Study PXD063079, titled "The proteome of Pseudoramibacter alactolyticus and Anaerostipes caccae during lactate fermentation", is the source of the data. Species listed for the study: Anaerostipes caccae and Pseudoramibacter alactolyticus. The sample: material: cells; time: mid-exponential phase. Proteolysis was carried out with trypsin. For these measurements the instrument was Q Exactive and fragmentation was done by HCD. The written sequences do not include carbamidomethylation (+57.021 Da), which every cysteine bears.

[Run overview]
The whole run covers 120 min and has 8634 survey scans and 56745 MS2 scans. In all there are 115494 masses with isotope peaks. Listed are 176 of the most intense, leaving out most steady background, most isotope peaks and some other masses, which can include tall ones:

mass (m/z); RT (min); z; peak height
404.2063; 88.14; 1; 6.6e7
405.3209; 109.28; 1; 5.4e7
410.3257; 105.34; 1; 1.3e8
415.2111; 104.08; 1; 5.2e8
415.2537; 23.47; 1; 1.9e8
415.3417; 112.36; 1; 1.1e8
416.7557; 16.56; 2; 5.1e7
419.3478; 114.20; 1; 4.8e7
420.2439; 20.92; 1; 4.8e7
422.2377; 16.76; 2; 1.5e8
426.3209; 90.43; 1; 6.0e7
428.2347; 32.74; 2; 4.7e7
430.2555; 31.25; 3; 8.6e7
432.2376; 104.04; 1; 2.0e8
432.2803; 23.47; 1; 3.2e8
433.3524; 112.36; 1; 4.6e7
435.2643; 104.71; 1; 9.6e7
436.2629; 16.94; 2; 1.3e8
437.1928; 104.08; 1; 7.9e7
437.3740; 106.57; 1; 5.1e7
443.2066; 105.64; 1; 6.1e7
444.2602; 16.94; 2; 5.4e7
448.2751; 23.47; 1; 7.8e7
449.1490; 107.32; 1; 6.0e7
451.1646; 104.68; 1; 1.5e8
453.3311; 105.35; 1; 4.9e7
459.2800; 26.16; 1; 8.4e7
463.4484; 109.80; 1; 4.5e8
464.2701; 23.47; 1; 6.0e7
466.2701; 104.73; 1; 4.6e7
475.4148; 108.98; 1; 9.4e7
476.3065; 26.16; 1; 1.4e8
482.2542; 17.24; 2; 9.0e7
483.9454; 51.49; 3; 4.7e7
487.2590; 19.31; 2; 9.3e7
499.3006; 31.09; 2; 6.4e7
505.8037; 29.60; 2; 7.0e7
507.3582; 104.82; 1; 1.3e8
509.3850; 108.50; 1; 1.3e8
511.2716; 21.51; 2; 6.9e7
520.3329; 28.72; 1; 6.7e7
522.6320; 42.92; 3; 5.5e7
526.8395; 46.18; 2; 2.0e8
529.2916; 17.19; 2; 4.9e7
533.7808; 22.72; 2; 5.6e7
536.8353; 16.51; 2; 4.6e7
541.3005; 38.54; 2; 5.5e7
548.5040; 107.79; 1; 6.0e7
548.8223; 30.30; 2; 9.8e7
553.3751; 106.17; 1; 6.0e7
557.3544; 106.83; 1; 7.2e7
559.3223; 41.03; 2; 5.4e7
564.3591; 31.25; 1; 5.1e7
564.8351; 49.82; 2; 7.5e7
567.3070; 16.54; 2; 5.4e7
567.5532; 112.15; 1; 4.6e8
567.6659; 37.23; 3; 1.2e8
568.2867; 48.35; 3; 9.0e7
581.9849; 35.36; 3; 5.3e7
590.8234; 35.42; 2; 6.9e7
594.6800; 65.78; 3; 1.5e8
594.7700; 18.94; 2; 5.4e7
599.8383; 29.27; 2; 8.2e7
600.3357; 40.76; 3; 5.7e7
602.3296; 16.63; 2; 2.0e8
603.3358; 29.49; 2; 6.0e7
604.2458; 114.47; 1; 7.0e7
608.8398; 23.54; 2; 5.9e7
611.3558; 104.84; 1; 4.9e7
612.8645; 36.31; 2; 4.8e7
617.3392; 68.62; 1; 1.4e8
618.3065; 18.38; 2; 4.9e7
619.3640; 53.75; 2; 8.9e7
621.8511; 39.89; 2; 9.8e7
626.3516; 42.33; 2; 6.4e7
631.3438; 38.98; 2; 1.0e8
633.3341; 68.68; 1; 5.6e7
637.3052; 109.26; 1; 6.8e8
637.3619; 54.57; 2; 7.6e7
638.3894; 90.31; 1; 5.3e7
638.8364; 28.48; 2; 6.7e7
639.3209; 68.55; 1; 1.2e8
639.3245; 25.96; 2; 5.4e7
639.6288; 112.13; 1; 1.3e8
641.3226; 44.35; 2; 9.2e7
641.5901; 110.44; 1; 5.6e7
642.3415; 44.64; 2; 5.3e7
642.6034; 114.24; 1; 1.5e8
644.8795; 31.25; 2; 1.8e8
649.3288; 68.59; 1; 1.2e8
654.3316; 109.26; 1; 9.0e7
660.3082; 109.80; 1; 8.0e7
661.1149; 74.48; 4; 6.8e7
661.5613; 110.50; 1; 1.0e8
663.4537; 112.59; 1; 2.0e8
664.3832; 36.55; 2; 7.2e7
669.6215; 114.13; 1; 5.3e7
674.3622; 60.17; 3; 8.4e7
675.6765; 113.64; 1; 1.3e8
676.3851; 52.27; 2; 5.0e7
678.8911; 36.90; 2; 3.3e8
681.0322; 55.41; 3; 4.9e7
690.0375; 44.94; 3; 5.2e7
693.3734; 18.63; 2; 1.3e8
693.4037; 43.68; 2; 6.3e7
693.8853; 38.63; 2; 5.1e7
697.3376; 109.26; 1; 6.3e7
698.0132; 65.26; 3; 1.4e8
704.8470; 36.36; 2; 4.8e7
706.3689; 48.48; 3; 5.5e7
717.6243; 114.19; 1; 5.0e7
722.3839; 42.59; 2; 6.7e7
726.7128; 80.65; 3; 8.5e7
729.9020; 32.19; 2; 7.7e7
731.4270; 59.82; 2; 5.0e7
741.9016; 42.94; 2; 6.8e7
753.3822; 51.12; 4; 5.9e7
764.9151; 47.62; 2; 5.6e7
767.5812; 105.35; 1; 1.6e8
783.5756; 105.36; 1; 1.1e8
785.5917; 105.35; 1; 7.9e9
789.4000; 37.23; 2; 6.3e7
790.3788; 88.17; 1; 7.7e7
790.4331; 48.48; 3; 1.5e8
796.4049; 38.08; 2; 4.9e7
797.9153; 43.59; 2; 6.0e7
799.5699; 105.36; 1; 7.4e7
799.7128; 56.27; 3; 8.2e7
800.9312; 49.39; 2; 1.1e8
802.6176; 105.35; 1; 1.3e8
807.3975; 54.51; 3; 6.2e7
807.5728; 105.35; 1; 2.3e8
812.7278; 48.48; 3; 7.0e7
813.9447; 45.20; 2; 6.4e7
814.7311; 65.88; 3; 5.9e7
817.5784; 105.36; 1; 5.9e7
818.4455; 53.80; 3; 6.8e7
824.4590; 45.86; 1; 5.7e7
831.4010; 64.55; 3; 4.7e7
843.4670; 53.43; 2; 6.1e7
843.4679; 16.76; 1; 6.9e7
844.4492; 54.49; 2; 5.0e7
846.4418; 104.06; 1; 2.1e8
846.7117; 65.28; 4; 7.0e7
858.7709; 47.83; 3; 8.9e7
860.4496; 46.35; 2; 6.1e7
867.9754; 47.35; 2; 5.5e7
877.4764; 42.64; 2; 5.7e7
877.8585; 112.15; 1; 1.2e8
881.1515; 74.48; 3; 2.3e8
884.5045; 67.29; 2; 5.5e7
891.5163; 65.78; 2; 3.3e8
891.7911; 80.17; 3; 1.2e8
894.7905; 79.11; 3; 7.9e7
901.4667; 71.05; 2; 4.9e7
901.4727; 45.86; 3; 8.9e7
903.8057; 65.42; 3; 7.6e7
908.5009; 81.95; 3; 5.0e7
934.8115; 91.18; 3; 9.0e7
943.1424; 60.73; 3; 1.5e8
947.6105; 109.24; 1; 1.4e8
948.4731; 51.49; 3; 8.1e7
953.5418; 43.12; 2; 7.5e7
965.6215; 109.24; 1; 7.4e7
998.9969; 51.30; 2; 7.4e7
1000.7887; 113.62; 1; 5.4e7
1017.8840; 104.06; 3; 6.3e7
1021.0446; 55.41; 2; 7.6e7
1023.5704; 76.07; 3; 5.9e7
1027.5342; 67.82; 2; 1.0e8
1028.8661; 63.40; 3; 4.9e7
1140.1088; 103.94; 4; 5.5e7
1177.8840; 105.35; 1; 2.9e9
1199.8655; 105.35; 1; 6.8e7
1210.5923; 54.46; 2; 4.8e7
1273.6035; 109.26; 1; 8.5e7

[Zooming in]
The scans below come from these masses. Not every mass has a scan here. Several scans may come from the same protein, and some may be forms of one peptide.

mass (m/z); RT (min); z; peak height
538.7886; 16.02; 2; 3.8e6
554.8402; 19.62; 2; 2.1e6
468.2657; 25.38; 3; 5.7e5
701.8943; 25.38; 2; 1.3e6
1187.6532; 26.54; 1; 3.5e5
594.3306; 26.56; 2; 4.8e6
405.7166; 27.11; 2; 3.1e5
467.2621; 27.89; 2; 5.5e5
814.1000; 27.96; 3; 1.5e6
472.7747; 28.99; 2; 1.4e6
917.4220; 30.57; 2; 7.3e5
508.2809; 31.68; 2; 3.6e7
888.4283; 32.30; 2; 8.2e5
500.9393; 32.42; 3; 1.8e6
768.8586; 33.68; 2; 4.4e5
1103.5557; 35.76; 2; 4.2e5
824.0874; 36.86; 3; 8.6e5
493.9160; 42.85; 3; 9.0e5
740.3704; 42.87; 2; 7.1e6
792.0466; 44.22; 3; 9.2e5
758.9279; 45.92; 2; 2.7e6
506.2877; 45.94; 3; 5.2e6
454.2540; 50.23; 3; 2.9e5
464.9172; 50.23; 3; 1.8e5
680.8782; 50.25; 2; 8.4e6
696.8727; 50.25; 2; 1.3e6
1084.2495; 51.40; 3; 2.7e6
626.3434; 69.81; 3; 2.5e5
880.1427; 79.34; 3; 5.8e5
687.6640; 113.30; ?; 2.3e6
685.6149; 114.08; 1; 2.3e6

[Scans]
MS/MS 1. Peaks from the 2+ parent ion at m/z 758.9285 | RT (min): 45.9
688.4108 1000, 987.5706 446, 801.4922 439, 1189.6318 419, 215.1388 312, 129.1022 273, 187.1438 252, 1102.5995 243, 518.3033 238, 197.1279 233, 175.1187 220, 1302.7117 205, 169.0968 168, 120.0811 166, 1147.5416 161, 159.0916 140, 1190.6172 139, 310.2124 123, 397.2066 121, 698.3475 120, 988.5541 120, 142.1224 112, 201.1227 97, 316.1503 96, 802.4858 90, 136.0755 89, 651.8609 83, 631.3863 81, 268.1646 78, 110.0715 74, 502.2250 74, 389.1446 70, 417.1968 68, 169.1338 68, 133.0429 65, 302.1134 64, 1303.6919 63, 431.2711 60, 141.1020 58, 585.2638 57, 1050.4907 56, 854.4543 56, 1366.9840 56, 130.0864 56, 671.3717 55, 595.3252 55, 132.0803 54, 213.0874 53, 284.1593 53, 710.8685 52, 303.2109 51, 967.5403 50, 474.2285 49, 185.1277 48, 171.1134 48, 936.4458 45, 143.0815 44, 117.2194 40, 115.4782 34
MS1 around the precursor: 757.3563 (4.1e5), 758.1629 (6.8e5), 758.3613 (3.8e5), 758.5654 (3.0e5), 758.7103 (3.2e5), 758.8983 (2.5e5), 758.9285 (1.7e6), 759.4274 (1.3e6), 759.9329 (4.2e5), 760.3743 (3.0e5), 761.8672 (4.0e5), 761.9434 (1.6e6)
Sequence: LTLSDWIGISQKR
P(correct): 99%
Close rivals: none found
Protein: Carbon starvation protein CstA (HMP0721_0156, E6MDS3)
Peak annotations:
688.4108  y6
987.5706  y8
801.4922  y7
1189.6318  y10
215.1388  b2
187.1438  a2
1102.5995  y9
518.3033  y4
197.1279  b2-H2O
175.1187  y1
1302.7117  y11
159.0916  imm. W
310.2124  b3-H2O
698.3475  b6-H2O
201.1227  int LS
316.1503  int LSD
651.8609  y11++
631.3863  y5
502.2250  int LSDW
389.1446  int SDW
417.1968  int TLSD
302.1134  int DW
431.2711  y3
303.2109  y2
171.1134  int IG

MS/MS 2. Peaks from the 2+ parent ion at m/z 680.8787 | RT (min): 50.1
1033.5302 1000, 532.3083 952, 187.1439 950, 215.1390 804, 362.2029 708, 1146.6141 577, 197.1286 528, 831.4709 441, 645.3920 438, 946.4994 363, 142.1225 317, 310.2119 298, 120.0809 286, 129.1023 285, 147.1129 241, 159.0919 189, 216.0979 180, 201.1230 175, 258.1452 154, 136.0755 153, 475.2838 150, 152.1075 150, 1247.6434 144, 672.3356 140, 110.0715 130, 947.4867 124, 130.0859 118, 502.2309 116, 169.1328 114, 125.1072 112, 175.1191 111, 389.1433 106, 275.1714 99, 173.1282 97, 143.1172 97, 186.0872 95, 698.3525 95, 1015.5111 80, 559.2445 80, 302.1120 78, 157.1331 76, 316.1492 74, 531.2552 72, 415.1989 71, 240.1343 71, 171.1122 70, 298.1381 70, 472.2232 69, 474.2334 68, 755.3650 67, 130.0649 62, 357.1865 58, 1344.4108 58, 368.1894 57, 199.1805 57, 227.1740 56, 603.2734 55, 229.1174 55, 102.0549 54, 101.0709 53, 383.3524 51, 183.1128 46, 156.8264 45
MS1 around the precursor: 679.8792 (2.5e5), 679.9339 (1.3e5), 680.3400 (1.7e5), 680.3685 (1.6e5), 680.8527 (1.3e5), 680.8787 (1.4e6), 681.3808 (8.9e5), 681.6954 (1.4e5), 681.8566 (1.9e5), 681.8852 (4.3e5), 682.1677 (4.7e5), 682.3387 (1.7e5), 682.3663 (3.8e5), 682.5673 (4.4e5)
Relative to scan 1, the neutral mass is about 156.10 Da lighter. Shared peaks include scan 1's b2. Shifted by that mass: scan 1's y2 to 147.1129 (y1 here), y3 to 275.1714 (y2 here), y4 to 362.2029 (y3 here), y5 to 475.2838 (y4 here), y6 to 532.3083 (y5 here).
Sequence: LTLSDWIGISQK
P(correct): 99%
Close rivals: none found
Protein: Carbon starvation protein CstA (HMP0721_0156, E6MDS3)
Peak annotations:
1033.5302  y9
532.3083  y5
187.1439  a2
215.1390  b2
362.2029  y3
1146.6141  y10
197.1286  b2-H2O
831.4709  y7
645.3920  y6
946.4994  y8
310.2119  b3-H2O
129.1023  y1-H2O
147.1129  y1
159.0919  imm. W
216.0979  int SQ
201.1230  int LS
258.1452  y2-NH3
475.2838  y4
130.0859  y1-NH3
502.2309  int LSDW
389.1433  int SDW
275.1714  y2
173.1282  int LS-CO
143.1172  int IG-CO
698.3525  b6-H2O
1015.5111  y9-H2O
302.1120  int DW
316.1492  int LSD
415.1989  int DWI
171.1122  int IG
298.1381  int LSD-H2O
101.0709  imm. Q
183.1128  int LS-H2O

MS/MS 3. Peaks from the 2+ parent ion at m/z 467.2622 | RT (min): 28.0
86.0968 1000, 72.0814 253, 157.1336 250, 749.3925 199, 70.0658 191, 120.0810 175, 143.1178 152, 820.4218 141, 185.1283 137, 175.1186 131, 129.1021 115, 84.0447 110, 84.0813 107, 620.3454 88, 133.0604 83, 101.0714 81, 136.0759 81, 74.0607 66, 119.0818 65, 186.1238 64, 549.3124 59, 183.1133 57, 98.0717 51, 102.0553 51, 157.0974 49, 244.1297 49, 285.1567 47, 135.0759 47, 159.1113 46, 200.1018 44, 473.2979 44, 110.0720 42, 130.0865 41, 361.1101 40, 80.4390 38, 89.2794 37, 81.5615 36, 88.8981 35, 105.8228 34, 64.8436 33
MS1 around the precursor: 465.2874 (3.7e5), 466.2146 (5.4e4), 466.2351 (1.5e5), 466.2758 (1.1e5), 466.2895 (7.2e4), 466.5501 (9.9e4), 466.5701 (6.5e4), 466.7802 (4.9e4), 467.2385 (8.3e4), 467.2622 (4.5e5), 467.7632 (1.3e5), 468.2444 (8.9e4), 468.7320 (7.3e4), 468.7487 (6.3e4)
Sequence: LAEAFNIR
P(correct): 90%
Close rivals: none found
Protein: Acetolactate synthase (ilvB, E6MG96)
Peak annotations:
86.0968  imm. L/I
157.1336  a2
749.3925  y6
120.0810  imm. F
820.4218  y7
185.1283  b2
175.1186  y1
84.0447  imm. E-H2O
620.3454  y5
549.3124  y4
102.0553  imm. E

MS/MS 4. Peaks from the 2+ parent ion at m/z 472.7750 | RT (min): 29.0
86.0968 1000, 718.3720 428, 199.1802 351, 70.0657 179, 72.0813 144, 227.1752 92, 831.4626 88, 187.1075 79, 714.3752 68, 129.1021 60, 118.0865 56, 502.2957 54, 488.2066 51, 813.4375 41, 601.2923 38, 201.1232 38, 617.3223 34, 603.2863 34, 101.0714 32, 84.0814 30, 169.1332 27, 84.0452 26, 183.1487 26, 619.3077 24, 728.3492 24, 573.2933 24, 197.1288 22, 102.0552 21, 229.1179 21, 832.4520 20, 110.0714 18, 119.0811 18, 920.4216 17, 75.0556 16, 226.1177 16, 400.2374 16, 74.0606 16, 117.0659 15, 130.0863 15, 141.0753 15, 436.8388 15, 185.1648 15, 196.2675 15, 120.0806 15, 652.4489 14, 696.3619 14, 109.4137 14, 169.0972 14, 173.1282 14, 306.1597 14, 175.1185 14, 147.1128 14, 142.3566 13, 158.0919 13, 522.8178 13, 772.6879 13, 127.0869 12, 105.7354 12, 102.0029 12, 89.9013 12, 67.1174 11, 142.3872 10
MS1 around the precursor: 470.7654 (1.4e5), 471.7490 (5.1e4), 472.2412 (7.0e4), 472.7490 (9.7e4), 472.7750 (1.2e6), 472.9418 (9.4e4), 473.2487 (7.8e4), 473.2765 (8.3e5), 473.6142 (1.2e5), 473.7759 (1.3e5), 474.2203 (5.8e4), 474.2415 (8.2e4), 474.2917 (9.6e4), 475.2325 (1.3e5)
Sequence: LLTDRDIV
P(correct): 95%
Close rivals: none found
Protein: Phosphoribosylaminoimidazole-succinocarboxamide synthase (purC, E6MEE7)
Peak annotations:
86.0968  imm. L/I
718.3720  y6
199.1802  a2
72.0813  imm. V
227.1752  b2
831.4626  y7
714.3752  b6
118.0865  y1
502.2957  y4
488.2066  int TDRD
813.4375  y7-H2O
201.1232  int DI-CO
617.3223  y5
229.1179  int DI
74.0606  imm. T
696.3619  b6-H2O

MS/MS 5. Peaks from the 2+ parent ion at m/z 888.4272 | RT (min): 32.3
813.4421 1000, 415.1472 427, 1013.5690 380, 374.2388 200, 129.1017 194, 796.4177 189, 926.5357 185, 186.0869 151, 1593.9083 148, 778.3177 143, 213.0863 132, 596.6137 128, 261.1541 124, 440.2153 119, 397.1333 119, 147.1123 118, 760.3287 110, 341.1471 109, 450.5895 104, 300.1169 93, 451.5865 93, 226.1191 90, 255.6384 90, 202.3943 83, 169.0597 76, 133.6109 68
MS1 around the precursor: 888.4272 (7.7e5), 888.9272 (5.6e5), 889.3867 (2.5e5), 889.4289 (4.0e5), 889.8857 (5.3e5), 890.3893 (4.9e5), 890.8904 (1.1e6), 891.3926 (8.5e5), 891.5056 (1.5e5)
Sequence: ANPDSDYSLPQDVINK
P(correct): 90%
Close rivals: none found
Protein: Phosphoribosylaminoimidazole-succinocarboxamide synthase (purC, E6MEE7)
Peak annotations:
813.4421  y7
415.1472  int PDSD
1013.5690  y9
374.2388  y3
129.1017  y1-H2O
796.4177  y7-NH3
926.5357  y8
186.0869  b2
213.0863  int PD
261.1541  y2
440.2153  int PQDV
147.1123  y1
341.1471  int PQD
300.1169  int PDS
226.1191  int PQ
169.0597  b2-NH3

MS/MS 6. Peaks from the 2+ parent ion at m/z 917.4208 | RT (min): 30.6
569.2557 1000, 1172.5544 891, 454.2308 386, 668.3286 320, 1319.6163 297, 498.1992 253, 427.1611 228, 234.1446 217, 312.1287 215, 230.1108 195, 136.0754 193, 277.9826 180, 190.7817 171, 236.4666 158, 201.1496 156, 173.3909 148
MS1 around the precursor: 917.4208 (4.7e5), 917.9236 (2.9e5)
Sequence: GTGNNAFGGGGIYVN(deam)GYSK
P(correct): 90%
Close rivals: none found
Protein: CNA-B domain-containing protein (HMP0721_2420, E6MK84)
Peak annotations:
569.2557  y5
1172.5544  y12
454.2308  y4
668.3286  y6
1319.6163  y13
498.1992  b6-NH3
427.1611  b5-NH3
234.1446  y2
312.1287  b4-H2O
136.0754  imm. Y

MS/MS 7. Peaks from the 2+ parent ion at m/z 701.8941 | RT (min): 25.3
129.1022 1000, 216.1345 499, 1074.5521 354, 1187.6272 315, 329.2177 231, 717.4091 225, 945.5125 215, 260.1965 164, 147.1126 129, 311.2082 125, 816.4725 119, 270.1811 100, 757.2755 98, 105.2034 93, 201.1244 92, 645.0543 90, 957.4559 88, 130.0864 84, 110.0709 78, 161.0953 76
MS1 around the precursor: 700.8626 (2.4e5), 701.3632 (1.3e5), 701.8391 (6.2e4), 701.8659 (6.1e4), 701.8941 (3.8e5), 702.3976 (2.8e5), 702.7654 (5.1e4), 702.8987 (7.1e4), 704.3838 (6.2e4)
Sequence: SKIEEVGATVELK
P(correct): 99%
Close rivals: none found
Protein: Large ribosomal subunit protein bL12 (rplL, E6MHS8)
Peak annotations:
129.1022  y1-H2O
216.1345  b2
1074.5521  y10
329.2177  b3
717.4091  y7
945.5125  y9
260.1965  y2
147.1126  y1
311.2082  b3-H2O
816.4725  y8
201.1244  int TV
130.0864  y1-NH3

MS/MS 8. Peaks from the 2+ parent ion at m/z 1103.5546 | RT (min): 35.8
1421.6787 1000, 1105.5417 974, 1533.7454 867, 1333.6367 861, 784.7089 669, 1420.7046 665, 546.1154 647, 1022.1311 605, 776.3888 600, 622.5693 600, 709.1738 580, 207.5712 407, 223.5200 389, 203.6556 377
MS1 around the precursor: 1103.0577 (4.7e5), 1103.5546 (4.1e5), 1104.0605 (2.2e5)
Sequence: VNSGAAATLSDITLDGNSQAATK selected as M+1
P(correct): 60%
Close rivals: none found
Protein: CNA-B domain-containing protein (HMP0721_2420, E6MK84), if the peptide is right
Peak annotations:
1105.5417  y11
1533.7454  y15
1333.6367  y13
1420.7046  y14
776.3888  y8

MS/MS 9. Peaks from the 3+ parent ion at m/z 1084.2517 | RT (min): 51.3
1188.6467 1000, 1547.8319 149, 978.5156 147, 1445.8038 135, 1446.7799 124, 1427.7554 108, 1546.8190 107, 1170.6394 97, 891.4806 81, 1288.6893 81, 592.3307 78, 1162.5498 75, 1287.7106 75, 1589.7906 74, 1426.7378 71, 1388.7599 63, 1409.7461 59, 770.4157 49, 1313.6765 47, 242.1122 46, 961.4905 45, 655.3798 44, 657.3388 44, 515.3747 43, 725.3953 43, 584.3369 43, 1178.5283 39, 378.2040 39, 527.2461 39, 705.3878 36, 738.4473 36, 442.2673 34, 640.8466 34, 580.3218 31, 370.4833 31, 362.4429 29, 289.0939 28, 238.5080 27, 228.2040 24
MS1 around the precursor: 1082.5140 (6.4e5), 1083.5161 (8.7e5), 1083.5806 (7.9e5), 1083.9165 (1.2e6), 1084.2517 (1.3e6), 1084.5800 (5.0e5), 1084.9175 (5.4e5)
Sequence: AKELAAADQSVQTIYITGTVPISGELSLSGTK selected as M+2
P(correct): 90%
Close rivals: none found
Protein: CNA-B domain-containing protein (HMP0721_2420, E6MK84)
Peak annotations:
1188.6467  y12
1547.8319  y16 isotope
978.5156  y10
1445.8038  y15
1427.7554  y15-H2O
1546.8190  y16
1170.6394  y12-H2O
891.4806  y9
1288.6893  y25-H2O++
592.3307  y6
1287.7106  y13
1589.7906  b15
1426.7378  b14
1388.7599  y14
1409.7461  b14-NH3
770.4157  b8
1313.6765  b13
961.4905  y10-NH3
655.3798  b7
657.3388  b13++
584.3369  b6
378.2040  int TIY
442.2673  b4

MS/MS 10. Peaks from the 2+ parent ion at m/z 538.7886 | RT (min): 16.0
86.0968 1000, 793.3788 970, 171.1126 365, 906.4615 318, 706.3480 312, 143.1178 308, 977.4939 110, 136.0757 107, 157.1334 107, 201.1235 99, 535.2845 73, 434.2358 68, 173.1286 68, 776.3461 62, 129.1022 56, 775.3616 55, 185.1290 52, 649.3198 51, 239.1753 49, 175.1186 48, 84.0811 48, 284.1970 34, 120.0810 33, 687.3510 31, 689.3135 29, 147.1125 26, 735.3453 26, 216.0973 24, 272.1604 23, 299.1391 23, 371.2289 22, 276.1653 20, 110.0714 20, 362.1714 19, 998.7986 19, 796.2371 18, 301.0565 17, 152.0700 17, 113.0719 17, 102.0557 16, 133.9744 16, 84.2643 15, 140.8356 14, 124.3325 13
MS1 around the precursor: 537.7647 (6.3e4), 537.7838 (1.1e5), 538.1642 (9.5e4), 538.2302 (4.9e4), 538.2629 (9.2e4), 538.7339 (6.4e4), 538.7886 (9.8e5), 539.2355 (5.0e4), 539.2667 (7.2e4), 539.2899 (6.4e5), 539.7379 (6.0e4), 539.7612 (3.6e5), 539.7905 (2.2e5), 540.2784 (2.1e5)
Sequence: VAISGNTSATR
P(correct): 99%
Close rivals: none found
Protein: CNA-B domain-containing protein (HMP0721_2420, E6MK84)
Peak annotations:
86.0968  imm. L/I
793.3788  y8
171.1126  b2
906.4615  y9
706.3480  y7
143.1178  a2
977.4939  y10
157.1334  int AI-CO
201.1235  int IS
535.2845  y5
434.2358  y4
173.1286  int IS-CO
776.3461  y8-NH3
775.3616  y8-H2O
185.1290  int AI
649.3198  y6
175.1186  y1
284.1970  b3
689.3135  y7-NH3
216.0973  int NT
272.1604  int AIS
371.2289  b4
276.1653  y2

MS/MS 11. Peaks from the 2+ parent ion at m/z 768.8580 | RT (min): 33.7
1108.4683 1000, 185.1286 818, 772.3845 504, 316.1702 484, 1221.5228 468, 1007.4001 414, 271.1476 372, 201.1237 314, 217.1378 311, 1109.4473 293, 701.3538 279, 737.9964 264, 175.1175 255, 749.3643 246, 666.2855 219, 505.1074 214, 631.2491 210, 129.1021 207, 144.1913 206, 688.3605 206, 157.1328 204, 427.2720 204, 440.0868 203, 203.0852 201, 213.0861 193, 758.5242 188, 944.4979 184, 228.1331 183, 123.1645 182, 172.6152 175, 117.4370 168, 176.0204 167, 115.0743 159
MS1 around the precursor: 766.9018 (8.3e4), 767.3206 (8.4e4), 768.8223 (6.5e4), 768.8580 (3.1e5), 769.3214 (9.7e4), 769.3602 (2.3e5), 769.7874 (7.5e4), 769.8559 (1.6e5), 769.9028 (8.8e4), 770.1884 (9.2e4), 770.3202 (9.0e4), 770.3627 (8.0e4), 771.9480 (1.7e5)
Sequence: IAMLTCYDYSTAK
P(correct): 85%
Close rivals: none found
Protein: 3-methyl-2-oxobutanoate hydroxymethyltransferase (panB, E6MED6)
Peak annotations:
1108.4683  y9
185.1286  b2
316.1702  b3
1221.5228  y10
1007.4001  y8
201.1237  y2-NH3
129.1021  y1-H2O
157.1328  a2

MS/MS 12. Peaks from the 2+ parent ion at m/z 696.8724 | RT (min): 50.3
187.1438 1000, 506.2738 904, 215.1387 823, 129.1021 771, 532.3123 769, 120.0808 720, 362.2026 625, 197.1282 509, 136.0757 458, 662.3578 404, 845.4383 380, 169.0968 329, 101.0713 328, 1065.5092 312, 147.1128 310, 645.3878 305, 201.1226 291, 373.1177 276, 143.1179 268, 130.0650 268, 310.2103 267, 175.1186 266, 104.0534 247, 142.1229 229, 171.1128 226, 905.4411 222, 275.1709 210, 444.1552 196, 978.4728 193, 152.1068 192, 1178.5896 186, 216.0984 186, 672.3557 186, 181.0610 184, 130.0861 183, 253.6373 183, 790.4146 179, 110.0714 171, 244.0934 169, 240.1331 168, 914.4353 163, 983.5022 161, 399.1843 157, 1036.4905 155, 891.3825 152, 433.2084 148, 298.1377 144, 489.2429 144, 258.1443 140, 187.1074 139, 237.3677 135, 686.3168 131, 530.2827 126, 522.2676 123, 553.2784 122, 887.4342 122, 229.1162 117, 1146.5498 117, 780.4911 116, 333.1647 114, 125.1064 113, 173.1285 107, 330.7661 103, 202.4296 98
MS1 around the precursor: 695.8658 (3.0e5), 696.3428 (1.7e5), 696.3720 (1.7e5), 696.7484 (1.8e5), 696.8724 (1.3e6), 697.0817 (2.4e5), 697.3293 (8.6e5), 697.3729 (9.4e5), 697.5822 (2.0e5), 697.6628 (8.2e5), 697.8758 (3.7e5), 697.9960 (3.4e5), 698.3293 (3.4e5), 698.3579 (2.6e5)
Relative to scan 2, the neutral mass is about 31.99 Da heavier. The peaks in common include scan 2's b2, y1, y2, y3, y5 and y6. Moved by the same mass: that scan's y8 to 978.4728, y9 to 1065.5092, y10 to 1178.5896.
Sequence: LTLSDW(diox)IGISQK
P(correct): 90%
Close rivals: none found
Protein: Carbon starvation protein CstA (HMP0721_0156, E6MDS3)
Peak annotations:
187.1438  a2
215.1387  b2
129.1021  y1-H2O
532.3123  y5
362.2026  y3
197.1282  b2-H2O
845.4383  y7-H2O
101.0713  imm. Q
1065.5092  y9
147.1128  y1
645.3878  y6
310.2103  b3-H2O
275.1709  y2
978.4728  y8
1178.5896  y10
130.0861  y1-NH3
258.1443  y2-NH3
530.2827  b5

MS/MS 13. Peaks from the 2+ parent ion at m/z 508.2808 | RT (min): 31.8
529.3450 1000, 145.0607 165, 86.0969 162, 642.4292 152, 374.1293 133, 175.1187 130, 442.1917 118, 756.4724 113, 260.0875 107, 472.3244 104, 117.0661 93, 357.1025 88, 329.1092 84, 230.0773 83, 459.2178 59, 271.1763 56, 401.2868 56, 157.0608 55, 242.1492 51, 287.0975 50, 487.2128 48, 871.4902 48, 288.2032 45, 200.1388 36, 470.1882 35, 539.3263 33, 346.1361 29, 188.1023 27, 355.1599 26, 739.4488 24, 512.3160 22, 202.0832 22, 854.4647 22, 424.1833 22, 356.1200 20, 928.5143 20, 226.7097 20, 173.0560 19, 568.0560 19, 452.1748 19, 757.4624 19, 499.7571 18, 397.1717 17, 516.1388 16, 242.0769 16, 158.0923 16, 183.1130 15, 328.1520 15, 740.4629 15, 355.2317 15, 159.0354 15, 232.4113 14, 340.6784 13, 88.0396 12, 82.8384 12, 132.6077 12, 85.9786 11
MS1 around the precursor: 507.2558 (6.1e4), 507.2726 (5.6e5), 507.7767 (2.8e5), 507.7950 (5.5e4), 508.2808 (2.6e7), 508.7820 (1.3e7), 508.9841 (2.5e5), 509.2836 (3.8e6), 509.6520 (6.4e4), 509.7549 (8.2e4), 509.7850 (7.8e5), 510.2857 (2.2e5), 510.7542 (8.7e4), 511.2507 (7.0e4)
Sequence: SGDINLGAIR
P(correct): 50%
Close rivals: SGDILNGAIR (20%)
These differ by one swap of neighbours.
Peak annotations for the leading candidate:
529.3450  y5
145.0607  b2
86.0969  imm. L/I
175.1187  y1
756.4724  y7
260.0875  b3
117.0661  a2
459.2178  a5
271.1763  y2-NH3
242.1492  int LGA
487.2128  b5
871.4902  y8
288.2032  y2
470.1882  b5-NH3
355.1599  b4-H2O
739.4488  y7-NH3
512.3160  y5-NH3
854.4647  y8-NH3
928.5143  y9
173.0560  int GD
242.0769  b3-H2O
158.0923  y1-NH3
355.2317  int LGAI
88.0396  imm. D

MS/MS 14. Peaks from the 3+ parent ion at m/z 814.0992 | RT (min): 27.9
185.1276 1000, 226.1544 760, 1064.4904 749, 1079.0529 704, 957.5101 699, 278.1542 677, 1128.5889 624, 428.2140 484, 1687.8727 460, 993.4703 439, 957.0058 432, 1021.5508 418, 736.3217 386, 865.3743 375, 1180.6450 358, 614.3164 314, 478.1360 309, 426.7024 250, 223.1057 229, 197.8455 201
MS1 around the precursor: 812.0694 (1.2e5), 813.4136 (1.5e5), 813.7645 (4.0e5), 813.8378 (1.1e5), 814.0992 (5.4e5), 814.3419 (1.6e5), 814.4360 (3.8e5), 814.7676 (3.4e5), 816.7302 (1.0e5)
Sequence: ALVDGAPKPLKEGVAKEEAEEMK selected as M+1
P(correct): 90%
Close rivals: none found
Protein: Large ribosomal subunit protein bL12 (rplL, E6MHS8)
Peak annotations:
185.1276  b2
226.1544  int PK
1064.4904  y9
957.5101  y17++ isotope
278.1542  y2
1687.8727  y15
993.4703  y8
957.0058  y17++
736.3217  y6
865.3743  y7

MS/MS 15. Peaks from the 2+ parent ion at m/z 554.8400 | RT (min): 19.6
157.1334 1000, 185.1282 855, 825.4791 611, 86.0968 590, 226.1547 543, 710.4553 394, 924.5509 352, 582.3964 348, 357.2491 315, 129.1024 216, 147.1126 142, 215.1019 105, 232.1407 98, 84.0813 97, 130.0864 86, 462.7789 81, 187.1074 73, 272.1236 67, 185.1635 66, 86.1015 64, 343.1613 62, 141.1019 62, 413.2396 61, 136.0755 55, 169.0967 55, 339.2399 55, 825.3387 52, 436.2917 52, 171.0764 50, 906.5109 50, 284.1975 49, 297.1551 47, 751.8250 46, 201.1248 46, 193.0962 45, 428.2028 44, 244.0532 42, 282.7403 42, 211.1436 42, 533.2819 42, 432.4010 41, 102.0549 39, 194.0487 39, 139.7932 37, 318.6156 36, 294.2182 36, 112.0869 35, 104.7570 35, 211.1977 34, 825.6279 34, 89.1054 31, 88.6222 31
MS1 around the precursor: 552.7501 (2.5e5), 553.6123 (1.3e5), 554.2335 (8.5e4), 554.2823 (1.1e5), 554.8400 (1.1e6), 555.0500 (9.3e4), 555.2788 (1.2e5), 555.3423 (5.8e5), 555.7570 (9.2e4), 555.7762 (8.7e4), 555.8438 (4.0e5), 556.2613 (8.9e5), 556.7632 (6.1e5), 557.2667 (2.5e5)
Sequence: ALVDGAPKPLK
P(correct): 99%
Close rivals: none found
Protein: Large ribosomal subunit protein bL12 (rplL, E6MHS8)
Peak annotations:
157.1334  a2
185.1282  b2
825.4791  y8
86.0968  imm. L/I
226.1547  int PK
710.4553  y7
924.5509  y9
582.3964  y5
357.2491  y3
129.1024  y1-H2O
147.1126  y1
215.1019  int VD
84.0813  imm. K-NH3
130.0864  y1-NH3
462.7789  y9++
187.1074  int VD-CO
272.1236  int VDG
343.1613  int VDGA
141.1019  int AP-CO
169.0967  int AP
339.2399  y3-H2O
436.2917  int PKPL
284.1975  b3
211.1436  int PL

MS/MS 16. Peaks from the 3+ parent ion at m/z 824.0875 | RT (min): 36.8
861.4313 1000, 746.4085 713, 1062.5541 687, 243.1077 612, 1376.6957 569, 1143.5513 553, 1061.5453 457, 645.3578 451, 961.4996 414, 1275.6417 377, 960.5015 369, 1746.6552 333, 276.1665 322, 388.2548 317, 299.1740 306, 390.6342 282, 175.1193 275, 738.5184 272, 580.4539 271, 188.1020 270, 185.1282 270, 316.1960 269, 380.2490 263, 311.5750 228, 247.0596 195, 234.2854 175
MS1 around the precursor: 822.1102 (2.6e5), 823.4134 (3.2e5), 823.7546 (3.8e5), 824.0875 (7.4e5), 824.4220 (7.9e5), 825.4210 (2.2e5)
Sequence: AINQESLSLHTDVTVDTGAEGLAK selected as M+1
P(correct): 85%
Close rivals: none found
Protein: CNA-B domain-containing protein (HMP0721_2420, E6MK84)
Peak annotations:
861.4313  y9
746.4085  y8
1062.5541  y11 isotope
243.1077  int NQ
1376.6957  y14
1061.5453  y11
645.3578  y7
961.4996  y10 isotope
1275.6417  y13
960.5015  y10
388.2548  y4
299.1740  b3
185.1282  b2

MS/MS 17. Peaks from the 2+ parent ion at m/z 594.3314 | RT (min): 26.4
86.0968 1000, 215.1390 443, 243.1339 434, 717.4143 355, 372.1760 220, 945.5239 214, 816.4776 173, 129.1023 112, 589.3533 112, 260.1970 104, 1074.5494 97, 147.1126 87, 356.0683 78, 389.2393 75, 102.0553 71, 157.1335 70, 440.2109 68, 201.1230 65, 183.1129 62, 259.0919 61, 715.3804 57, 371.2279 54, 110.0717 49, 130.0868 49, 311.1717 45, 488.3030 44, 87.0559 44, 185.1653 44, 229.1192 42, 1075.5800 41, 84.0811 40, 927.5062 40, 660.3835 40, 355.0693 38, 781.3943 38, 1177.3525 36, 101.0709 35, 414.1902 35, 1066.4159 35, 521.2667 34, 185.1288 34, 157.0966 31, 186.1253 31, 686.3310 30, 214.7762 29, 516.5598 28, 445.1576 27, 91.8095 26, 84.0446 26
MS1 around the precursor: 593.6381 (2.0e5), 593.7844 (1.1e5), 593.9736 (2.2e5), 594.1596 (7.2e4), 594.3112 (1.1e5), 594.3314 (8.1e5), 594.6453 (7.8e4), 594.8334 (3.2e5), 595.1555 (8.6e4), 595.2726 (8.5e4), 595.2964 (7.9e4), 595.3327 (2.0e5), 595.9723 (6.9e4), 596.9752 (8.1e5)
Relative to scan 7, the neutral mass is about 215.13 Da lighter. Shared peaks include scan 7's y1, y2, y7, y8 and y9.
Sequence: IEEVGATVELK
P(correct): 99%
Close rivals: none found
Protein: Large ribosomal subunit protein bL12 (rplL, E6MHS8)
Peak annotations:
86.0968  imm. L/I
215.1390  a2
243.1339  b2
717.4143  y7
372.1760  b3
945.5239  y9
816.4776  y8
129.1023  y1-H2O
589.3533  y5
260.1970  y2
147.1126  y1
389.2393  y3
102.0553  imm. E
201.1230  int TV
183.1129  int TV-H2O
259.0919  int EE
371.2279  y3-H2O
130.0868  y1-NH3
488.3030  y4
229.1192  int EV
84.0811  imm. K-NH3
927.5062  y9-H2O
660.3835  y6
157.0966  int VG
84.0446  imm. E-H2O

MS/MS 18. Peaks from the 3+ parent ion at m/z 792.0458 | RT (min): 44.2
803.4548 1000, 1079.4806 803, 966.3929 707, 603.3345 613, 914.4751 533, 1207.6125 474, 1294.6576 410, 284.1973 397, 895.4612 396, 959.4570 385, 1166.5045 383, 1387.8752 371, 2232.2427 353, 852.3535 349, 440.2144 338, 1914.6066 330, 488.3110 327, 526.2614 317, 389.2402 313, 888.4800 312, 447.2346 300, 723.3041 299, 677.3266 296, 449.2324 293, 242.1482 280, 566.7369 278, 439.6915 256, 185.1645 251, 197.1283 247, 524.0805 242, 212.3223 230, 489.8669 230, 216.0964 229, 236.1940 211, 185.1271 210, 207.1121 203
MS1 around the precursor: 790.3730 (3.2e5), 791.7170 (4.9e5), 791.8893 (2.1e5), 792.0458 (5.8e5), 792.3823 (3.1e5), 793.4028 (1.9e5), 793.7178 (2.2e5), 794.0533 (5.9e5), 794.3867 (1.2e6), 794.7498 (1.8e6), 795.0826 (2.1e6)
Sequence: ADLGNHDENISFEQSIDVLEK selected as M+1
P(correct): 90%
Close rivals: none found
Protein: Phosphoribosylaminoimidazole-succinocarboxamide synthase (purC, E6MEE7)
Peak annotations:
803.4548  y7
1079.4806  b10
966.3929  b9
603.3345  y5
914.4751  y8-NH3
1207.6125  y10
1294.6576  y11
1166.5045  b11
852.3535  b8
488.3110  y4
389.2402  y3
723.3041  b7
216.0964  int QS

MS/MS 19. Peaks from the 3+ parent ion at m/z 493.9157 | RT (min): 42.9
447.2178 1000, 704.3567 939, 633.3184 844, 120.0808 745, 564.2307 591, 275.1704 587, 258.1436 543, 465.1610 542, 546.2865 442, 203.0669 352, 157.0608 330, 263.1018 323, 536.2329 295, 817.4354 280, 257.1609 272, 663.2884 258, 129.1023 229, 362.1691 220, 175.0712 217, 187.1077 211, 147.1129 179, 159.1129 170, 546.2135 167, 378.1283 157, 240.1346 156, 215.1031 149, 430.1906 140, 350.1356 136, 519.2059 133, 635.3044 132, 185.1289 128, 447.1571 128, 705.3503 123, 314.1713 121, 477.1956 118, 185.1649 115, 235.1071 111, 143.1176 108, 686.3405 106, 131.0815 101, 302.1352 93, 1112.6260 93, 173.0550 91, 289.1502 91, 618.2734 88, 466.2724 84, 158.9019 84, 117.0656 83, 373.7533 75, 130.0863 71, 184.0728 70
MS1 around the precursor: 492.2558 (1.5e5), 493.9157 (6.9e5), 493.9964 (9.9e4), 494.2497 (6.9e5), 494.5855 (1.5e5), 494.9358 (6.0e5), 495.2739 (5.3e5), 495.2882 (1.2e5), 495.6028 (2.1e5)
Sequence: SDFDVVLASVGDQK
P(correct): 99%
Close rivals: none found
Protein: Large ribosomal subunit protein bL12 (rplL, E6MHS8)
Peak annotations:
447.2178  y4
704.3567  y7
633.3184  y6
120.0808  imm. F
564.2307  b5
275.1704  y2
258.1436  y2-NH3
465.1610  b4
546.2865  y5
203.0669  b2
263.1018  int DF
536.2329  a5
817.4354  y8
257.1609  y2-H2O
663.2884  b6
129.1023  y1-H2O
362.1691  int FDV
175.0712  a2
187.1077  int SV
147.1129  y1
159.1129  int SV-CO
546.2135  b5-H2O
378.1283  int DFD
215.1031  int DV
430.1906  y4-NH3
350.1356  b3
635.3044  a6
185.1289  int LA
447.1571  b4-H2O
314.1713  int DVV
477.1956  int DFDV
235.1071  int DF-CO
686.3405  y7-H2O
173.0550  int GD
130.0863  y1-NH3

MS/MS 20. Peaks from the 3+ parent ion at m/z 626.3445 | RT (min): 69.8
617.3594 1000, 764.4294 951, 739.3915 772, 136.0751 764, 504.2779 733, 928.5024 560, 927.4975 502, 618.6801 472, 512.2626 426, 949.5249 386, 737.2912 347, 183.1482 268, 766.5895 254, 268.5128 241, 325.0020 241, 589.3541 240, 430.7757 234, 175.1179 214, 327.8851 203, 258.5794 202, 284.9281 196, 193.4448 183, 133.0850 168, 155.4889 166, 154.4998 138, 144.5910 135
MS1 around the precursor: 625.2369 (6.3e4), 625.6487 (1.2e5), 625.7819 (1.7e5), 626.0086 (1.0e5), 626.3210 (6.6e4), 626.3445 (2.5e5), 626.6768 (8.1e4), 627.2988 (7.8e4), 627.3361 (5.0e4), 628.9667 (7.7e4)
Sequence: GHVAFLGGPLYFLSELR selected as M+1
P(correct): 90%
Close rivals: none found
Protein: Putative CoA-substrate-specific enzyme activase (HMP0721_0746, E6MFG3)
Peak annotations:
617.3594  y5
764.4294  y6
739.3915  b8
136.0751  imm. Y
504.2779  y4
928.5024  y7 isotope
927.4975  y7
512.2626  b5
949.5249  b10
175.1179  y1

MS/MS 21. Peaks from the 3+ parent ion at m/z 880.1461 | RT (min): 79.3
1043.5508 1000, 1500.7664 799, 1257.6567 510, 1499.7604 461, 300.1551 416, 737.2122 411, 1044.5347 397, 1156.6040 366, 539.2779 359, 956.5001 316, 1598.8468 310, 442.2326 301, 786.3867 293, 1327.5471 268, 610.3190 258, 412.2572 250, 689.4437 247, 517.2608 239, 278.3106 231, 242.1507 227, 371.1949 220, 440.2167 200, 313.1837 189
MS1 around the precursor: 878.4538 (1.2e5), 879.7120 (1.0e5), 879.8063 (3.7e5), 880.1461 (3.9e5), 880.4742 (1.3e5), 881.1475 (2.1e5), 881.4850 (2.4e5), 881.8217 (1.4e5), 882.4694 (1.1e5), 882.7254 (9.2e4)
Sequence: ADIAASVLQAVVNQTISGLACGHTIK selected as M+1
P(correct): 90%
Close rivals: none found
Protein: Putative CoA-substrate-specific enzyme activase (HMP0721_0746, E6MFG3)
Peak annotations:
1043.5508  y10
1500.7664  y14 isotope
1257.6567  y12
1499.7604  y14
300.1551  b3
1156.6040  y11
956.5001  y9
1598.8468  y15
442.2326  b5
786.3867  y7
610.3190  b7-H2O
412.2572  int VLQA
242.1507  int LQ
371.1949  b4

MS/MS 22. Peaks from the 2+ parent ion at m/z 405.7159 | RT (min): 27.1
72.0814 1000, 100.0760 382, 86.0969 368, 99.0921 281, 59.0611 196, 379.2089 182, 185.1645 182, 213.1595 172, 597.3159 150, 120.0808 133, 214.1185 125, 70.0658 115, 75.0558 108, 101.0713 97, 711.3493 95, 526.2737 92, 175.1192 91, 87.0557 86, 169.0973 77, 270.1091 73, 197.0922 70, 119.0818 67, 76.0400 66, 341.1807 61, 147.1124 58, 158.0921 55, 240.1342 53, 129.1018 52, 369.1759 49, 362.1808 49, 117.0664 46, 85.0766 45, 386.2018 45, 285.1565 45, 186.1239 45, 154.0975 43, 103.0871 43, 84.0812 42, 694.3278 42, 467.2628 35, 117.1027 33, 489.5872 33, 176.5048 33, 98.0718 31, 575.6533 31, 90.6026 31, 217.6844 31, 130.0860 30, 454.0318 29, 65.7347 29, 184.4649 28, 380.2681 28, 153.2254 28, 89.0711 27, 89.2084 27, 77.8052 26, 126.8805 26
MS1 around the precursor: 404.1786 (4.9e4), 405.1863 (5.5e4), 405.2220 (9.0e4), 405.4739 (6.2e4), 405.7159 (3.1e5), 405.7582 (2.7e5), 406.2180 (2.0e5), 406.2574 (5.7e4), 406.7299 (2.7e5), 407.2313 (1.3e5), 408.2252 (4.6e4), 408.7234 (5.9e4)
Sequence: VNAFGFR
P(correct): 99%
Close rivals: none found
Protein: Small ribosomal subunit protein uS3 (rpsC, E6MHM0)
Peak annotations:
72.0814  imm. V
379.2089  y3
597.3159  y5
120.0808  imm. F
214.1185  b2
711.3493  y6
526.2737  y4
175.1192  y1
87.0557  imm. N
197.0922  b2-NH3
158.0921  y1-NH3
362.1808  y3-NH3
285.1565  b3
186.1239  a2
694.3278  y6-NH3

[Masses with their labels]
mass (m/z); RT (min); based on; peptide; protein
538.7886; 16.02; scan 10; VAISGNTSATR; CNA-B domain-containing protein (E6MK84)
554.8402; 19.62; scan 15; ALVDGAPKPLK; rplL
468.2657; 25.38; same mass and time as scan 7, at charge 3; SKIEEVGATVELK; rplL
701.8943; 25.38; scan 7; SKIEEVGATVELK; rplL
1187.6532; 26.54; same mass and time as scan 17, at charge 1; IEEVGATVELK; rplL
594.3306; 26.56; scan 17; IEEVGATVELK; rplL
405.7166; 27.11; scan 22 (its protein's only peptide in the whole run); VNAFGFR; rpsC (rests on one peptide)
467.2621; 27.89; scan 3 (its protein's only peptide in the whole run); LAEAFNIR; ilvB (rests on one peptide)
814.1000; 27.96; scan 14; ALVDGAPKPLKEGVAKEEAEEMK selected as M+1; rplL
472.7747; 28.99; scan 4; LLTDRDIV; purC
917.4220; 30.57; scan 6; GTGNNAFGGGGIYVN(deam)GYSK; CNA-B domain-containing protein (E6MK84)
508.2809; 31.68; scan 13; SGDINLGAIR (uncertain); -
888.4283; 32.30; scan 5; ANPDSDYSLPQDVINK; purC
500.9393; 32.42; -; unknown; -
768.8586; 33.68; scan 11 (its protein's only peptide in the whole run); IAMLTCYDYSTAK; panB (rests on one peptide)
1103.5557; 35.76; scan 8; VNSGAAATLSDITLDGNSQAATK selected as M+1 (uncertain); CNA-B domain-containing protein (E6MK84), if the peptide is right
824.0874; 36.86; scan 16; AINQESLSLHTDVTVDTGAEGLAK selected as M+1; CNA-B domain-containing protein (E6MK84)
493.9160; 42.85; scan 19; SDFDVVLASVGDQK; rplL
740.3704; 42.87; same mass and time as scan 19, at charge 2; SDFDVVLASVGDQK; rplL
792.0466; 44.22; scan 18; ADLGNHDENISFEQSIDVLEK selected as M+1; purC
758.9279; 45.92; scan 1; LTLSDWIGISQKR; Carbon starvation protein CstA (E6MDS3)
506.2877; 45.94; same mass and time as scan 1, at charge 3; LTLSDWIGISQKR; Carbon starvation protein CstA (E6MDS3)
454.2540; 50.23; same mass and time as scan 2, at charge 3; LTLSDWIGISQK; Carbon starvation protein CstA (E6MDS3)
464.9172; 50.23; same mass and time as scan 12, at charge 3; LTLSDW(diox)IGISQK; Carbon starvation protein CstA (E6MDS3)
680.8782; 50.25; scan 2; LTLSDWIGISQK; Carbon starvation protein CstA (E6MDS3)
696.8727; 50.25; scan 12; LTLSDW(diox)IGISQK; Carbon starvation protein CstA (E6MDS3)
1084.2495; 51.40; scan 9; AKELAAADQSVQTIYITGTVPISGELSLSGTK selected as M+2; CNA-B domain-containing protein (E6MK84)
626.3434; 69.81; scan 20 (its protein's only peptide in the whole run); GHVAFLGGPLYFLSELR selected as M+1; Putative CoA-substrate-specific enzyme activase (E6MFG3) (rests on one peptide)
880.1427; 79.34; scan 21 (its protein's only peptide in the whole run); ADIAASVLQAVVNQTISGLACGHTIK selected as M+1; Putative CoA-substrate-specific enzyme activase (E6MFG3) (rests on one peptide)
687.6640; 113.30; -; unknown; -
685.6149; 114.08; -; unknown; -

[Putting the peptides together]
- Scans 1, 2 and 12: 2 peptides of Carbon starvation protein CstA (HMP0721_0156, E6MDS3). These scans cover residues 353-365 of its 497 residues.
- Scans 4, 5 and 18: 3 peptides of Phosphoribosylaminoimidazole-succinocarboxamide synthase (purC, E6MEE7). These scans cover residues 157-177, 267-282 and 293-300 of its 300 residues.
- Scans 6, 9, 10 and 16: 4 peptides of CNA-B domain-containing protein (HMP0721_2420, E6MK84). These scans cover residues 81-112, 339-357 and 465-499 of its 756 residues. Scan 8 may belong here too.
- Scans 7, 14, 15, 17 and 19: 5 peptides of Large ribosomal subunit protein bL12 (rplL, E6MHS8). These scans cover residues 57-70 and 90-125 of its 125 residues.
- Scans 20 and 21: 2 peptides of Putative CoA-substrate-specific enzyme activase (HMP0721_0746, E6MFG3). These scans cover residues 181-223 of its 1418 residues.